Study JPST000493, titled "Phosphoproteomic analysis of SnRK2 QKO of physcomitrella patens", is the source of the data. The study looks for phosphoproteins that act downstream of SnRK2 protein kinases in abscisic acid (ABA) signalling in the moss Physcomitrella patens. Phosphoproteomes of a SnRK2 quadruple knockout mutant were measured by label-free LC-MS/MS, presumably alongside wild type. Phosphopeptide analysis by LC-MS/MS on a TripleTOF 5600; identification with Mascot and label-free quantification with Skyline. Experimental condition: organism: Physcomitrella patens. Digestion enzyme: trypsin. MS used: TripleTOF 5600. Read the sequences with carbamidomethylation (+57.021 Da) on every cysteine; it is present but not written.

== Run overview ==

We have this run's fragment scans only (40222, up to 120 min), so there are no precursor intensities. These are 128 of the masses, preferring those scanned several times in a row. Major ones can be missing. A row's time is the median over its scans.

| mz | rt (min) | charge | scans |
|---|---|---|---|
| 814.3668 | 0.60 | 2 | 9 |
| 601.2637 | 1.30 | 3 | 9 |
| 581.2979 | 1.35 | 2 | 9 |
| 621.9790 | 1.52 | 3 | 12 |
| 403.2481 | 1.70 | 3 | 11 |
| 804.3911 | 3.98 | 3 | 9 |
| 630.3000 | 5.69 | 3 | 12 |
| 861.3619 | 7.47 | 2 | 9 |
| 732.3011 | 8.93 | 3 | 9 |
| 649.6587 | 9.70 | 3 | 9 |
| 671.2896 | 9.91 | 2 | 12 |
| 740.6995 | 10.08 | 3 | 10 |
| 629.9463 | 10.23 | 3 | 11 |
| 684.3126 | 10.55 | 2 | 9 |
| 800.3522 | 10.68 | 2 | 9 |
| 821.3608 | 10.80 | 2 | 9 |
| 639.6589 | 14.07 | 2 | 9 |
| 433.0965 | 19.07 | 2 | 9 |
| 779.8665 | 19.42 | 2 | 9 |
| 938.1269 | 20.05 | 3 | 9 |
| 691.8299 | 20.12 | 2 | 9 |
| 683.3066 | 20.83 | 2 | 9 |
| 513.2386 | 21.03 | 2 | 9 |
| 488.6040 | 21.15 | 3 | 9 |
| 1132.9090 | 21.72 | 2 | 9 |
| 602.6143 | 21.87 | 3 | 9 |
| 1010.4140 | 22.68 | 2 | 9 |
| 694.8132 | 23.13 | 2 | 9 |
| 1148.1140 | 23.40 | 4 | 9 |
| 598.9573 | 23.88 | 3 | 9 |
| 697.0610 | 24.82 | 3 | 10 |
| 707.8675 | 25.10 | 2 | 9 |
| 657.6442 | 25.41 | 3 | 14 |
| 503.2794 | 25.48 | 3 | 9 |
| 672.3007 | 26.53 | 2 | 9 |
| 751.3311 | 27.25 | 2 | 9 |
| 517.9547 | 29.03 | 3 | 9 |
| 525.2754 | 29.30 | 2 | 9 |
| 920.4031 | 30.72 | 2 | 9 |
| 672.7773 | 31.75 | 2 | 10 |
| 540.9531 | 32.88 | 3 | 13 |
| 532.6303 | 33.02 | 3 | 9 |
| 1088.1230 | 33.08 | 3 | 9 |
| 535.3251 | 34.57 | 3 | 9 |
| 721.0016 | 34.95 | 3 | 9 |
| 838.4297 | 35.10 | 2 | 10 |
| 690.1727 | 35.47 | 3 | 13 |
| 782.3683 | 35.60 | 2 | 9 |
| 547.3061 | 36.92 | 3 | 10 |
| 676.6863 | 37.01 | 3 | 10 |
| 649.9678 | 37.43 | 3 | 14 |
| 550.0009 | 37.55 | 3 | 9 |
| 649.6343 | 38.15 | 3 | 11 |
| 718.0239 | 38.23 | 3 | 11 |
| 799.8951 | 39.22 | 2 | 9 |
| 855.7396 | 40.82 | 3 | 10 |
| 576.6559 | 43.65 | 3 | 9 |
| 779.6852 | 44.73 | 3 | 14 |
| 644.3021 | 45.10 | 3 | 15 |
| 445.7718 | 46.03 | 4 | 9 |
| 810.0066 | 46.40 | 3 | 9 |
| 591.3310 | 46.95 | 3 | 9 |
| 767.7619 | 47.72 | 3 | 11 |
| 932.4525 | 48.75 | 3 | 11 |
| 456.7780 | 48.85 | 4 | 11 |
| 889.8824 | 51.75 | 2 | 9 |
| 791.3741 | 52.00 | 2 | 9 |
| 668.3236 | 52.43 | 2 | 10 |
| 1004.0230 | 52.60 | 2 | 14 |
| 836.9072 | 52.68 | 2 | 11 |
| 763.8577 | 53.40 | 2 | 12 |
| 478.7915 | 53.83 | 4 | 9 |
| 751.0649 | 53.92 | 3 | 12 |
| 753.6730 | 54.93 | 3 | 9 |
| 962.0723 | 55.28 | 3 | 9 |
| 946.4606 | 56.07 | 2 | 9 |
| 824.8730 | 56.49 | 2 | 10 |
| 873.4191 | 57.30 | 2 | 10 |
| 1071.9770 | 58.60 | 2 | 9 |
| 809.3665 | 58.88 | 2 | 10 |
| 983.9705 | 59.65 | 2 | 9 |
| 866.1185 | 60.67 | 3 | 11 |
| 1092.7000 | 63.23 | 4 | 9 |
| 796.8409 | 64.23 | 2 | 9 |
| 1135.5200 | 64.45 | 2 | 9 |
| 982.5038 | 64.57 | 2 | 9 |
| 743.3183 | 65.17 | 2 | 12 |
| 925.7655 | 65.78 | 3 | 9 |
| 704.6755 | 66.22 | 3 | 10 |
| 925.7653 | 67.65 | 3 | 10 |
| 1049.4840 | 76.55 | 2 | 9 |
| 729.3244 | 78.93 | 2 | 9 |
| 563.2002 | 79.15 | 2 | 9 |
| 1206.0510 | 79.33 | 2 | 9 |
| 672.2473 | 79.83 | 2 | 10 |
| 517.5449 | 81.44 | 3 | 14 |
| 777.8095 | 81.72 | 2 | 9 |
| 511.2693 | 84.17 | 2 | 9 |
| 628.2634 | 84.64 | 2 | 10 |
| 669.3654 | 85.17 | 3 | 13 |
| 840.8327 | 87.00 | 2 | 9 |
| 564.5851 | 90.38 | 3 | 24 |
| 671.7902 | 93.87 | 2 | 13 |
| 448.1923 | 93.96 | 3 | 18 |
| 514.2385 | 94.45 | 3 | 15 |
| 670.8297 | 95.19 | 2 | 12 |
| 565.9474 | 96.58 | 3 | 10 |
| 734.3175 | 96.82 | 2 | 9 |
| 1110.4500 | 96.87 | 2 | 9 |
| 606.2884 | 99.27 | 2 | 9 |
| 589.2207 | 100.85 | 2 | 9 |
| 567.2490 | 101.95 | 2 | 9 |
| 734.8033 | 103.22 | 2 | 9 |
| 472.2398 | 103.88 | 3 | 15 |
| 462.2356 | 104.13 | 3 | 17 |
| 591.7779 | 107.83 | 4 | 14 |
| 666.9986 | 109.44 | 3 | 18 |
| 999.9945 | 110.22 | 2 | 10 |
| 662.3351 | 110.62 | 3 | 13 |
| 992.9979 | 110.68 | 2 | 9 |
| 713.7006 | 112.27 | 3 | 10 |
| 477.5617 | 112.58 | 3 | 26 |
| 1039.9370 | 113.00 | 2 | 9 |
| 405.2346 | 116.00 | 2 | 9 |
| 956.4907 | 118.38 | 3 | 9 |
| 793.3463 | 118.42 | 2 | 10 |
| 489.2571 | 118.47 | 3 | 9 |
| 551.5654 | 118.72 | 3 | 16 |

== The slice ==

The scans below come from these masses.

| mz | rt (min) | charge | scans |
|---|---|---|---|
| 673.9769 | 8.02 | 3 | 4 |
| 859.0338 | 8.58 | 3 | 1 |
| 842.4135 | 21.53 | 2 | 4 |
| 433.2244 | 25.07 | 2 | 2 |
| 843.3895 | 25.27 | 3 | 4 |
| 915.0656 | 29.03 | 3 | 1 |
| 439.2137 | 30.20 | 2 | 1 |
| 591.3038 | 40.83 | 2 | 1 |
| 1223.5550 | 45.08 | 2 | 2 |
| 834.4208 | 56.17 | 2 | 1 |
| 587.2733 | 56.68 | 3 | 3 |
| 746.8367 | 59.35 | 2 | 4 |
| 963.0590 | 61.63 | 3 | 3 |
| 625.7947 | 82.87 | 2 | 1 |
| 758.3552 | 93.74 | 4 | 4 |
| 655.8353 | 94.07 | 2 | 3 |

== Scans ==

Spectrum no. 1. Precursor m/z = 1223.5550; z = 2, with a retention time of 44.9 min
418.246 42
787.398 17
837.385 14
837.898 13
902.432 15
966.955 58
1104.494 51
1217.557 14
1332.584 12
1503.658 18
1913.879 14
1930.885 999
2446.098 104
What it could be: unassigned

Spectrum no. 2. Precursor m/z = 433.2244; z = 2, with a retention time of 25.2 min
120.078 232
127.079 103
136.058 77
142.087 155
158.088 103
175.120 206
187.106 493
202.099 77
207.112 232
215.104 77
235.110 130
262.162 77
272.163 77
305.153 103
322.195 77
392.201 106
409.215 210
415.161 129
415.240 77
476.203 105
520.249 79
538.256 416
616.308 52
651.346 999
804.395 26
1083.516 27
What it could be:
#1 DVLESFR	0.70
Matched peaks: 651.346 = y5, 187.106 = a2, 538.256 = y4, 120.078 = F immonium, 207.112 = int SF-CO, 409.215 = y3, 175.120 = y1, 235.110 = int SF, 520.249 = y4-H2O, 215.104 = b2

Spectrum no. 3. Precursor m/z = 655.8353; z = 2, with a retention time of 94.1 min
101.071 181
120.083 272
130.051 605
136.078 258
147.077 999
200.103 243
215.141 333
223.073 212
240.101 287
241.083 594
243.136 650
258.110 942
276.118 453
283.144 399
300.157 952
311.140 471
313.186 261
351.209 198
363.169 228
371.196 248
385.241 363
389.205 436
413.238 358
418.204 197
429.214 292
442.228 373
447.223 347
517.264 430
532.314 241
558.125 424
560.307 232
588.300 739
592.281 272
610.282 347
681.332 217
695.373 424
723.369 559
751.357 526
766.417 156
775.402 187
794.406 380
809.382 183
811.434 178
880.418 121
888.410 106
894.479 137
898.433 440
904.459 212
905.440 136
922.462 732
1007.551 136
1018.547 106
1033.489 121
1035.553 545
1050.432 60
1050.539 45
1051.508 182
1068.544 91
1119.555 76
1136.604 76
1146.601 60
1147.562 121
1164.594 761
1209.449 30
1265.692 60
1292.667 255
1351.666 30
What it could be:
#1 IEGIFYAQLEQ	0.99
Matched peaks: 147.077 = y1, 300.157 = b3, 258.110 = y2-H2O, 1164.594 = b10, 588.300 = y5, 922.462 = b8, 243.136 = b2, 130.051 = y1-NH3, 723.369 = b6, 1035.553 = b9, 751.357 = y6, 311.140 = int FY, 276.118 = y2, 898.433 = y7, 389.205 = y3, 517.264 = y4, 695.373 = a6, 283.144 = int FY-CO, 794.406 = b7, 442.228 = int AQLE, 413.238 = b4, 447.223 = int EGIF, 215.141 = a2, 120.083 = F immonium, 313.186 = int AQL, 136.078 = Y immonium, 371.196 = y3-H2O, 200.103 = int AQ, 532.314 = a5, 560.307 = b5, 363.169 = int YAQ, 904.459 = b8-H2O, 1051.508 = y9-NH3, 101.071 = Q immonium, 766.417 = a7, 905.440 = b8-NH3, 1007.551 = a9, 880.418 = y7-H2O, 1147.562 = b10-NH3, 1068.544 = y9, 1136.604 = a10, 1146.601 = b10-H2O, 1050.539 = y9-H2O

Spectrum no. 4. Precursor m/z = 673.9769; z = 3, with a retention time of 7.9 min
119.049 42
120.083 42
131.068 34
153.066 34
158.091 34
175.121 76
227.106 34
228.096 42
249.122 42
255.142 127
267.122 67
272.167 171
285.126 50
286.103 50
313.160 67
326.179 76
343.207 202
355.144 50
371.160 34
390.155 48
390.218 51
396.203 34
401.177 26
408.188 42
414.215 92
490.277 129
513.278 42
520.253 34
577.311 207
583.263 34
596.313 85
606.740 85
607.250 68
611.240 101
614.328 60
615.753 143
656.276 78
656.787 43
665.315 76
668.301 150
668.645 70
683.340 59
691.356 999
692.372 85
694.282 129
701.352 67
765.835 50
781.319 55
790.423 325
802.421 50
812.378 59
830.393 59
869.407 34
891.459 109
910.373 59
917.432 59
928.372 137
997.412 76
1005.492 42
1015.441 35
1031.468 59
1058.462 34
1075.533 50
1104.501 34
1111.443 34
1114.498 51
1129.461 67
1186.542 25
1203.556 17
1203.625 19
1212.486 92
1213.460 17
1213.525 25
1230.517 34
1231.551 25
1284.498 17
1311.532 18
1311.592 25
What it could be:
#1 RSS(+79.97)TVTSESNTVNSFAPR	0.45
#2 RS(+79.97)STVTSESNTVNSFAPR	0.35
#3 RSST(+79.97)VTSESNTVNSFAPR	0.15
The fragments leave the site open.
Matched peaks for the leading candidate: 691.356 = y6, 790.423 = y7, 577.311 = y5, 343.207 = y3, 272.167 = y2, 668.301 = precursor-NH3+++, 615.753 = b11++, 928.372 = b8, 490.277 = y4, 694.282 = b6-H2O, 255.142 = y2-NH3, 891.459 = y8, 1212.486 = b11-H2O, 414.215 = b4-H3PO4, 606.740 = b11-H2O++, 656.276 = b12-H2O++, 326.179 = y3-NH3, 175.121 = y1, 997.412 = b9-H2O, 607.250 = b11-NH3++, 313.160 = b3-H3PO4, 701.352 = b7-H3PO4, 1129.461 = b10, 614.328 = b6-H3PO4, 830.393 = b8-H3PO4, 910.373 = b8-H2O, 917.432 = b9-H3PO4, 1031.468 = b10-H3PO4, 781.319 = b7-H2O, 765.835 = b14++, 1075.533 = y10-NH3, 656.787 = b12-NH3++, 1005.492 = y9, 120.083 = F immonium, 513.278 = b5-H3PO4, 158.091 = y1-NH3, 1111.443 = b10-H2O, 1230.517 = b11, 1311.532 = b12-H2O, 1203.556 = y11-H2O, 1213.460 = b11-NH3

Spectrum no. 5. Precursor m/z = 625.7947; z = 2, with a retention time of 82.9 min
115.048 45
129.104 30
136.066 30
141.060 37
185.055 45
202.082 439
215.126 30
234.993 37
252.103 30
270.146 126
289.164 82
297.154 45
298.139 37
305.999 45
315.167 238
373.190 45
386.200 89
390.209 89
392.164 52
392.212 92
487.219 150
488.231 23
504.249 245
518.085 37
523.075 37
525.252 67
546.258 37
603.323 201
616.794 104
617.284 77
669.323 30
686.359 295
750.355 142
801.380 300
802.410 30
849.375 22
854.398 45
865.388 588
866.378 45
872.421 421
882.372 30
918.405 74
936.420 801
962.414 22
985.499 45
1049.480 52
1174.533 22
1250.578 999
What it could be:
#1 SNIADM(+15.99)VNTGGR	0.99
Matched peaks: 1250.578 = precursor, 936.420 = y9, 865.388 = y8, 202.082 = b2, 872.421 = y9-CH4SO, 801.380 = y8-CH4SO, 686.359 = y7-CH4SO, 504.249 = y5, 315.167 = b3, 603.323 = y6, 487.219 = y5-NH3, 750.355 = y7, 616.794 = precursor-H2O++, 386.200 = b4, 390.209 = y4, 289.164 = y3, 617.284 = precursor-NH3++, 918.405 = y9-H2O, 525.252 = y10++, 985.499 = y10-CH4SO, 297.154 = b3-H2O, 185.055 = b2-NH3, 373.190 = y4-NH3, 298.139 = b3-NH3, 962.414 = b9

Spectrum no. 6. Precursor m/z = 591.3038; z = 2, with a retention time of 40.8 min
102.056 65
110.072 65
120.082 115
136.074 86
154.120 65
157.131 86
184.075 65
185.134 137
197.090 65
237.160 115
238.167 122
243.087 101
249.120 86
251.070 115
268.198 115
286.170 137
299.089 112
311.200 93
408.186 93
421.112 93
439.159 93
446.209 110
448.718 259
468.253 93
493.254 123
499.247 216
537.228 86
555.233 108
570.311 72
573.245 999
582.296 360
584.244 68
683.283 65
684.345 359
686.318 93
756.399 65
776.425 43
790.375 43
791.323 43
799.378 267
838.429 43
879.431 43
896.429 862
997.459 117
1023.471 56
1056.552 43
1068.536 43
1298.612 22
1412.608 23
What it could be:
#1 IATPDGGFFTR	0.98
Matched peaks: 896.429 = y8, 582.296 = precursor-H2O++, 684.345 = y6, 799.378 = y7, 448.718 = y8++, 499.247 = y9++, 997.459 = y9, 120.082 = F immonium, 157.131 = a2, 570.311 = y4

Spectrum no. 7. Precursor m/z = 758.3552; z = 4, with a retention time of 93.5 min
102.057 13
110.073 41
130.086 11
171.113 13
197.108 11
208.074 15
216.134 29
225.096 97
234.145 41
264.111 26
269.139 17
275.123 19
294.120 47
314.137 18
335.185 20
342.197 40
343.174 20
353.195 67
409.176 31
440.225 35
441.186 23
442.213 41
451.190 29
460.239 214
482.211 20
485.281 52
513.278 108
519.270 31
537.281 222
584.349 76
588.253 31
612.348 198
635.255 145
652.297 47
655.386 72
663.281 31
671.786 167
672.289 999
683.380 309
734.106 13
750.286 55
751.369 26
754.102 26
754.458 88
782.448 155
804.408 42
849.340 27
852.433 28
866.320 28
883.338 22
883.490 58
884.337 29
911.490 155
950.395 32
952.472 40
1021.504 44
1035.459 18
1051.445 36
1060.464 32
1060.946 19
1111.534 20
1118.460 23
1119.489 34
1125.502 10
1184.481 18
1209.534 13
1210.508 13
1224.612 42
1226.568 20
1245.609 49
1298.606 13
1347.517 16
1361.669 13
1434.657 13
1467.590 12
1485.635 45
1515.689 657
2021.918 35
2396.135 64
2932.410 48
What it could be:
#1 RGEGLVAVEPTDHHHADGTTTVDPS(+79.97)HSK	0.75
#2 RGEGLVAVEPTDHHHADGTTTVDPSHS(+79.97)K	0.15
The fragments leave the site open.
Matched peaks for the leading candidate: 1515.689 = precursor++, 683.380 = b7, 537.281 = y5-H3PO4, 612.348 = b6, 911.490 = b9, 782.448 = b8, 635.255 = y5, 513.278 = b5, 754.458 = a8, 584.349 = a6, 655.386 = a7, 353.195 = y3-H2O, 2396.135 = b23, 750.286 = y6, 485.281 = a5, 652.297 = y6-H3PO4, 1224.612 = b12, 110.073 = H immonium, 234.145 = y2, 342.197 = b7++, 1051.445 = y9, 2021.918 = y19-H3PO4, 440.225 = y4-H3PO4, 1060.464 = y19++, 950.395 = y8, 588.253 = int PTDHH, 216.134 = y2-H2O, 451.190 = int PTDH, 852.433 = y8-H3PO4, 849.340 = y7, 751.369 = y7-H3PO4, 754.102 = precursor-NH3++++, 343.174 = b3, 1111.534 = y11-H3PO4, 1226.568 = y12-H3PO4, 314.137 = int PTD, 269.139 = y5-H3PO4++, 1434.657 = y14-H3PO4, 1361.669 = b13, 1209.534 = y11, 130.086 = y1-NH3, 1125.502 = y21-H3PO4++

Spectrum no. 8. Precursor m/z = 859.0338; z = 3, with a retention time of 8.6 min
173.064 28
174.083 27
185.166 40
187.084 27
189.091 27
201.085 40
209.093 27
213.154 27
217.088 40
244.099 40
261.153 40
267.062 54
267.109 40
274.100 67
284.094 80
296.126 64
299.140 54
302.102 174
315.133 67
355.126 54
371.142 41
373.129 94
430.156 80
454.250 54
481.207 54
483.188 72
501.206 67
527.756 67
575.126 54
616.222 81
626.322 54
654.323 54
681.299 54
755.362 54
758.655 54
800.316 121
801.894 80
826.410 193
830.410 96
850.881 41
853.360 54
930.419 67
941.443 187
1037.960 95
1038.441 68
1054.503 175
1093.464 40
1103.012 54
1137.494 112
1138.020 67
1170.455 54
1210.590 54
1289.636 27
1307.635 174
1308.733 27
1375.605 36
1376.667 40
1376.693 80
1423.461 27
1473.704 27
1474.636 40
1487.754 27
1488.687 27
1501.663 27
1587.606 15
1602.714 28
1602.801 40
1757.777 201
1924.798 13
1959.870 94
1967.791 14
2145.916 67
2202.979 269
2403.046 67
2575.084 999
What it could be:
#1 DGEAGADTTGPES(+79.97)PGVIDAEHVENK	0.99
Matched peaks: 2575.084 = precursor, 2202.979 = y21, 1757.777 = y16, 826.410 = y7, 941.443 = y8, 1054.503 = y9, 302.102 = b3, 1307.635 = y12, 800.316 = b9-H2O, 1137.494 = y22++, 830.410 = y16-H3PO4++, 1037.960 = y19++, 373.129 = b4, 1959.870 = y18, 616.222 = b7, 430.156 = b5, 801.894 = y15-H3PO4++, 1376.693 = y13-H3PO4, 483.188 = b6-H2O, 274.100 = a3, 527.756 = y9++, 2145.916 = y20, 2403.046 = y23, 853.360 = precursor-NH3+++, 626.322 = y5, 755.362 = y6, 355.126 = b4-H2O, 654.323 = y12++, 1170.455 = b13-H3PO4, 1210.590 = y11, 850.881 = y15++, 1474.636 = y13, 201.085 = int EA, 261.153 = y2, 267.109 = int EH, 1093.464 = b22++, 1602.801 = y15-H3PO4, 1289.636 = y12-H2O

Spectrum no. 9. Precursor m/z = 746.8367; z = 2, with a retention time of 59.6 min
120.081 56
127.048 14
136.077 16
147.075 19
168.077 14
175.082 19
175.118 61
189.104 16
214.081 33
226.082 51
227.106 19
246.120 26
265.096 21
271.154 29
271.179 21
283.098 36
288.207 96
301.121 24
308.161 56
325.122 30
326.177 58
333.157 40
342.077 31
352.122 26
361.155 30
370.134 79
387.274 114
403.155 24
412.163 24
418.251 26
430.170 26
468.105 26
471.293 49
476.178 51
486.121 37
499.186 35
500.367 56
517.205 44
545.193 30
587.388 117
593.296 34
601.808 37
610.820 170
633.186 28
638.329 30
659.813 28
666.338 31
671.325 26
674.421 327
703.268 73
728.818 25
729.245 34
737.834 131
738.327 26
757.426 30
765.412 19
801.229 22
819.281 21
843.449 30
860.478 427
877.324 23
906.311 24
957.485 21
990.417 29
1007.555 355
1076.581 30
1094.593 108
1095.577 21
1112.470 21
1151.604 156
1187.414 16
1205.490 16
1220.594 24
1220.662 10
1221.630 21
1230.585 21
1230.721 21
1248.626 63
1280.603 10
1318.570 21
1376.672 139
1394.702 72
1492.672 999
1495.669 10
What it could be:
#1 SSS(+79.97)GSFDASSIVLR	0.90
#2 S(+79.97)SSGSFDASSIVLR	0.05
The fragments leave the site open.
Matched peaks for the leading candidate: 1492.672 = precursor, 860.478 = y8, 1007.555 = y9, 674.421 = y6, 610.820 = y12-H3PO4++, 1151.604 = y11, 737.834 = precursor-H2O++, 587.388 = y5, 387.274 = y3, 1094.593 = y10, 288.207 = y2, 175.118 = y1, 120.081 = F immonium, 486.121 = b5, 843.449 = y8-NH3, 1076.581 = y10-H2O, 633.186 = b6, 659.813 = y12++, 468.105 = b5-H2O, 738.327 = precursor-NH3++, 1220.594 = b13-H3PO4, 271.179 = y2-NH3, 1318.570 = b13, 147.075 = a2, 1205.490 = b12

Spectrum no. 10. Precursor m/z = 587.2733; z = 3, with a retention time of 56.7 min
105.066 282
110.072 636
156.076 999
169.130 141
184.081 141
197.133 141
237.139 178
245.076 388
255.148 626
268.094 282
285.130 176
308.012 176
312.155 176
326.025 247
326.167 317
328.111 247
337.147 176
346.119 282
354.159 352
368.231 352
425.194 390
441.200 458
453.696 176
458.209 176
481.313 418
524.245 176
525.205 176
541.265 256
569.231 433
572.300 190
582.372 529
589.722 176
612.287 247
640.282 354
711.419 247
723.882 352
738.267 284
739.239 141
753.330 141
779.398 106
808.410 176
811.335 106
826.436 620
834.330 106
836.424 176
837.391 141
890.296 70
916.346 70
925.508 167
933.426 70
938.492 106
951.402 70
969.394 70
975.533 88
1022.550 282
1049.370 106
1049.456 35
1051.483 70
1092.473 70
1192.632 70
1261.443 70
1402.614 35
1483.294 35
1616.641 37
What it could be:
#1 SQS(+79.97)FHAPVDETLIVH	0.65
#2 S(+79.97)QSFHAPVDETLIVH	0.30
The fragments leave the site open.
Matched peaks for the leading candidate: 156.076 = y1, 110.072 = H immonium, 255.148 = y2, 826.436 = y7, 582.372 = y5, 441.200 = int PVDE, 481.313 = y4, 245.076 = int DE, 640.282 = b6-H3PO4, 368.231 = y3, 723.882 = y13-H3PO4++, 738.267 = b6, 1022.550 = y9, 312.155 = int PVD, 285.130 = b5-H3PO4++, 525.205 = b9++, 589.722 = b10++, 808.410 = y7-H2O, 925.508 = y8, 753.330 = b13++

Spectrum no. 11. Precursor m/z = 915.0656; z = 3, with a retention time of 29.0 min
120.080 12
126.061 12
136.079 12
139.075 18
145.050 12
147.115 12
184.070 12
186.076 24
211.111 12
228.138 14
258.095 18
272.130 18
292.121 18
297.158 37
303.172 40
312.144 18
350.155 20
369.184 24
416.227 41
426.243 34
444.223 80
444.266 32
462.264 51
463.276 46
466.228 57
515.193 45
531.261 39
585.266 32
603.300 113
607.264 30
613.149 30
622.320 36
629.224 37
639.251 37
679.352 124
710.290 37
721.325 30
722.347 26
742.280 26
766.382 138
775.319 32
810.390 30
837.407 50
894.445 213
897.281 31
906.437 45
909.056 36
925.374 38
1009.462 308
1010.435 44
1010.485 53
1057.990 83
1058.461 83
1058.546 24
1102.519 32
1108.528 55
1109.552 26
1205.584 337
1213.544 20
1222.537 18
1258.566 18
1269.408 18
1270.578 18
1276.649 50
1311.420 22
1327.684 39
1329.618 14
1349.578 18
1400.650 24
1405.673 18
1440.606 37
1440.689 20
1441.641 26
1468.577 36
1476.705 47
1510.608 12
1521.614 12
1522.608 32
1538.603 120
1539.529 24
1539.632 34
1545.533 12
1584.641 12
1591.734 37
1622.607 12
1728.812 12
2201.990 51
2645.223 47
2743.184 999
What it could be:
#1 LNS(+79.97)FSPAAM(+15.99)HDAEAPVDGASGGVYQR	0.70
#2 LNSFS(+79.97)PAAM(+15.99)HDAEAPVDGASGGVYQR	0.30
The fragments leave the site open.
Matched peaks for the leading candidate: 2743.184 = precursor, 1205.584 = y12, 1009.462 = y10, 894.445 = y9, 766.382 = y7, 679.352 = y6, 1538.603 = b14, 603.300 = y12++, 1057.990 = y21++, 444.223 = b4-H3PO4, 1108.528 = y11, 2201.990 = y22, 837.407 = y8, 1276.649 = y13, 1476.705 = y15, 303.172 = y2, 531.261 = b5-H3PO4, 925.374 = b17++, 297.158 = b3-H3PO4, 629.224 = b5, 639.251 = int PAAM(+15.99)HD, 1440.606 = b14-H3PO4, 1591.734 = y16, 622.320 = y5, 909.056 = precursor-H2O+++, 585.266 = b11-H3PO4++, 1405.673 = y14, 228.138 = b2, 1728.812 = y17, 120.080 = F immonium, 211.111 = b2-NH3, 1510.608 = a14

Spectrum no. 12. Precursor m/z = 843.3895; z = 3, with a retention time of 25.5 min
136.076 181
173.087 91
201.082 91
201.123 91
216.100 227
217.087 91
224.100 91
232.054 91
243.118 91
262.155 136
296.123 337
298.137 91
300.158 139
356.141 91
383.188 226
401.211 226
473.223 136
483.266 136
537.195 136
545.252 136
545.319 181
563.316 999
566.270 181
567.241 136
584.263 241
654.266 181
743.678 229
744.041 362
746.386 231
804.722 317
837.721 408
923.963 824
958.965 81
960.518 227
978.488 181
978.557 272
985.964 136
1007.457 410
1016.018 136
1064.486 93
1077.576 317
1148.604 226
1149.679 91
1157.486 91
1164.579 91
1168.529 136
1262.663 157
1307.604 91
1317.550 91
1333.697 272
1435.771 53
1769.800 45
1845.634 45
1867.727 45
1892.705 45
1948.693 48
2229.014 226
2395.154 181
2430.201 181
What it could be:
#1 EAVTNS(+79.97)PEEGTANAVEASKPFTAK	0.90
Matched peaks: 563.316 = y5, 923.963 = y18++, 1007.457 = y19++, 837.721 = precursor-NH3+++, 1077.576 = y10, 1333.697 = y13, 584.263 = b6-H3PO4, 746.386 = y15++, 960.518 = y9-H2O, 383.188 = b4-H2O, 2229.014 = y21, 545.319 = y5-H2O, 1262.663 = y12, 300.158 = b3, 1168.529 = b12-H3PO4, 1064.486 = y20++, 201.123 = y2-NH3, 356.141 = int PEE

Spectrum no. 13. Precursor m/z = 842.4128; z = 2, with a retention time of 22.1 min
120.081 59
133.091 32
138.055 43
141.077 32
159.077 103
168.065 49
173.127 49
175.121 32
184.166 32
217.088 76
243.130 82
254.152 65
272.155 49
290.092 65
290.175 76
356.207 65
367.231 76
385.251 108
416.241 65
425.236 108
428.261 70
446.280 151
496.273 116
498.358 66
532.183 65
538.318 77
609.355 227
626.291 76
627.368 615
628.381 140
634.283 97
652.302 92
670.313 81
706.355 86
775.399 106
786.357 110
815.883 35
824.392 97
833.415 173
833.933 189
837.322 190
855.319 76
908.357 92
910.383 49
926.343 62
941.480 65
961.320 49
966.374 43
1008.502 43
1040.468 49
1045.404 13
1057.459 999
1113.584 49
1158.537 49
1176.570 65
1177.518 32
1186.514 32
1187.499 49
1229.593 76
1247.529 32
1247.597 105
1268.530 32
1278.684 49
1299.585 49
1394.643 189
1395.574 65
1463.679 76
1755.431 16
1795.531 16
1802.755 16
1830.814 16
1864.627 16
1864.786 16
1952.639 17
What it could be:
#1 LASILEPSS(+79.97)PTAFSAL	0.90
#2 LASILEPSSPT(+79.97)AFSAL	0.05
The fragments leave the site open.
Matched peaks for the leading candidate: 1057.459 = y10, 627.368 = b6, 609.355 = b6-H2O, 1394.643 = b13, 833.415 = precursor-H2O++, 385.251 = b4, 775.399 = y8-H3PO4, 1247.597 = b12, 159.077 = int AS, 1229.593 = b12-H2O, 1463.679 = b14-H2O, 290.175 = y3, 367.231 = b4-H2O, 254.152 = b3-H2O, 1176.570 = b11, 120.081 = F immonium, 272.155 = b3, 1158.537 = b11-H2O, 1299.585 = y12, 1186.514 = y11

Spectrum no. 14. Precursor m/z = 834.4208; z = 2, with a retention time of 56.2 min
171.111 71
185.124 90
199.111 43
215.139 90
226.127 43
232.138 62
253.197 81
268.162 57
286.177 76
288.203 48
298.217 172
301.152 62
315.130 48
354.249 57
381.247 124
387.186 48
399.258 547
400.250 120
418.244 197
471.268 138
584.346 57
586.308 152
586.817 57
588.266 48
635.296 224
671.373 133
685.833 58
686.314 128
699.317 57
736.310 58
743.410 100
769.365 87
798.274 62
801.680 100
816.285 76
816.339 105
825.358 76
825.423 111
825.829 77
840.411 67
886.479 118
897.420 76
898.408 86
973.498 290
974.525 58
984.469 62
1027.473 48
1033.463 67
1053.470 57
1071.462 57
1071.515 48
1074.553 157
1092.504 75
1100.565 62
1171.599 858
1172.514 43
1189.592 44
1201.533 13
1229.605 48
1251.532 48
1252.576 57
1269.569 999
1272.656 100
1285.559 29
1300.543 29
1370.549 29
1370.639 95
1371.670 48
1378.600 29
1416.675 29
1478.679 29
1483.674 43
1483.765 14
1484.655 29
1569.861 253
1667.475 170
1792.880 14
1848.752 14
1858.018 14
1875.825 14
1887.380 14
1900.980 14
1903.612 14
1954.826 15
What it could be:
#1 LALTPTSSGASLGLS(+79.97)GR	0.99
Matched peaks: 1269.569 = y13, 1171.599 = y13-H3PO4, 399.258 = b4, 973.498 = y11-H3PO4, 635.296 = y13++, 298.217 = b3, 1074.553 = y12-H3PO4, 586.308 = y13-H3PO4++, 471.268 = y5-H3PO4, 671.373 = y7-H3PO4, 381.247 = b4-H2O, 886.479 = y10-H3PO4, 825.423 = precursor-H2O++, 1272.656 = y14-H3PO4, 1370.639 = y14, 215.139 = int LT, 769.365 = y7, 286.177 = int ALT, 897.420 = y9, 840.411 = y8, 232.138 = y2, 984.469 = y10, 685.833 = y14++, 584.346 = y6-H3PO4, 1053.470 = y11-H2O, 1252.576 = y13-NH3, 387.186 = int TPTS, 1172.514 = y12

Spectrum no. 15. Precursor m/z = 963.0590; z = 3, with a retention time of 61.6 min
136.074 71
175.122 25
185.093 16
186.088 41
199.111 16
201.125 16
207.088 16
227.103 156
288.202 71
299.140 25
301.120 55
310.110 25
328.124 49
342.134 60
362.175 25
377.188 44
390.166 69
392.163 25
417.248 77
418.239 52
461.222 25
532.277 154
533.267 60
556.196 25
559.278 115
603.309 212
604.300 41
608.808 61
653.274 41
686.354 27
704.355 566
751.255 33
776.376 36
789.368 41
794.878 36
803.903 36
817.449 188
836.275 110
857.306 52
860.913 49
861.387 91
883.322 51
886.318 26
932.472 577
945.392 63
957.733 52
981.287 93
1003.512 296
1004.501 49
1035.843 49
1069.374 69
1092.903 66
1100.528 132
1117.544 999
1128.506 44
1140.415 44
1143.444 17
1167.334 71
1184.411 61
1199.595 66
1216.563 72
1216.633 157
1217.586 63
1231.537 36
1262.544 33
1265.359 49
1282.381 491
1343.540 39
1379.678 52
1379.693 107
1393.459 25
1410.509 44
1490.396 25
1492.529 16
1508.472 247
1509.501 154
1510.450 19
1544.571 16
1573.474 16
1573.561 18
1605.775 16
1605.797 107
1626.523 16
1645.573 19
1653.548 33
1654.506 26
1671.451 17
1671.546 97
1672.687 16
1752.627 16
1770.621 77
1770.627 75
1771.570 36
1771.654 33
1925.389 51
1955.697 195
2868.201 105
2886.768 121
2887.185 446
What it could be:
#1 GGSGS(+79.97)PNNDDGEDPEYVNADITADELR	0.85
#2 GGS(+79.97)GSPNNDDGEDPEYVNADITADELR	0.10
The fragments leave the site open.
Matched peaks for the leading candidate: 1117.544 = y10, 932.472 = y8, 704.355 = y6, 1282.381 = b13, 1003.512 = y9, 1508.472 = b15, 603.309 = y5, 1955.697 = b19, 817.449 = y7, 1216.633 = y11, 227.103 = int PE, 532.277 = y4, 1100.528 = y10-NH3, 559.278 = y10++, 1671.546 = b16, 981.287 = b10, 1770.621 = b17, 417.248 = y3, 288.202 = y2, 136.074 = Y immonium, 390.166 = int PEY, 1069.374 = b12-H3PO4, 1199.595 = y11-NH3, 608.808 = y11++, 1184.411 = b13-H3PO4, 1379.678 = y12, 883.322 = b10-H3PO4, 1265.359 = b13-NH3, 328.124 = b5-H3PO4, 860.913 = y15++, 1410.509 = b15-H3PO4, 186.088 = int NA, 653.274 = b8-H3PO4, 1343.540 = y24++, 794.878 = y14-NH3++, 1231.537 = y22++, 751.255 = b8, 1653.548 = b16-H2O, 686.354 = y6-H2O, 1654.506 = b16-NH3, 556.196 = int PNNDD, 175.122 = y1, 1573.561 = b16-H3PO4, 1605.775 = y14, 1752.627 = b17-H2O

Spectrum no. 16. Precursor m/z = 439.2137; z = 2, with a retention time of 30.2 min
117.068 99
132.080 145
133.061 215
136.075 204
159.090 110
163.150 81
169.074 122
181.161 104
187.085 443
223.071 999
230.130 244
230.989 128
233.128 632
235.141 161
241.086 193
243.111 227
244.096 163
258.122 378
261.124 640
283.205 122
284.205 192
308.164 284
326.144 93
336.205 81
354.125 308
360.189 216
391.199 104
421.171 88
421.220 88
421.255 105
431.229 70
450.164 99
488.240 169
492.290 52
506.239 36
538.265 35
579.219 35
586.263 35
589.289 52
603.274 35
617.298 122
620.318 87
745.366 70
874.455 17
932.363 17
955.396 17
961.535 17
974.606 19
What it could be:
#1 AWPYVQN	0.90
Matched peaks: 261.124 = y2, 258.122 = b2, 230.130 = a2, 360.189 = y3, 133.061 = y1, 136.075 = Y immonium, 244.096 = y2-NH3, 617.298 = b5, 159.090 = W immonium, 391.199 = int YVQ, 745.366 = b6, 603.274 = y5-NH3

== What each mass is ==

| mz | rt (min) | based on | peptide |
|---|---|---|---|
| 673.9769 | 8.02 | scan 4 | RSS(+79.97)TVTSESNTVNSFAPR (site uncertain) |
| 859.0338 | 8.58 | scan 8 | DGEAGADTTGPES(+79.97)PGVIDAEHVENK |
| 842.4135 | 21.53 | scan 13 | LASILEPSS(+79.97)PTAFSAL (site uncertain) |
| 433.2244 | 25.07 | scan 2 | DVLESFR (uncertain) |
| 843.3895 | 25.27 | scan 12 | EAVTNS(+79.97)PEEGTANAVEASKPFTAK |
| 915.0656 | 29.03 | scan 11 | LNS(+79.97)FSPAAM(+15.99)HDAEAPVDGASGGVYQR (site uncertain) |
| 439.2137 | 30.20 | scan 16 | AWPYVQN |
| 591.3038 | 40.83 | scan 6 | IATPDGGFFTR |
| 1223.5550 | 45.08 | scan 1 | not assigned |
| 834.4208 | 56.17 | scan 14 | LALTPTSSGASLGLS(+79.97)GR |
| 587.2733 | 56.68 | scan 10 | SQS(+79.97)FHAPVDETLIVH (site uncertain) |
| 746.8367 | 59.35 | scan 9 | SSS(+79.97)GSFDASSIVLR (site uncertain) |
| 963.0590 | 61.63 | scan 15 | GGSGS(+79.97)PNNDDGEDPEYVNADITADELR (site uncertain) |
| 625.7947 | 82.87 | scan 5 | SNIADM(+15.99)VNTGGR |
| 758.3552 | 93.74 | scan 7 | RGEGLVAVEPTDHHHADGTTTVDPS(+79.97)HSK (site uncertain) |
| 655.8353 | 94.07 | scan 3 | IEGIFYAQLEQ |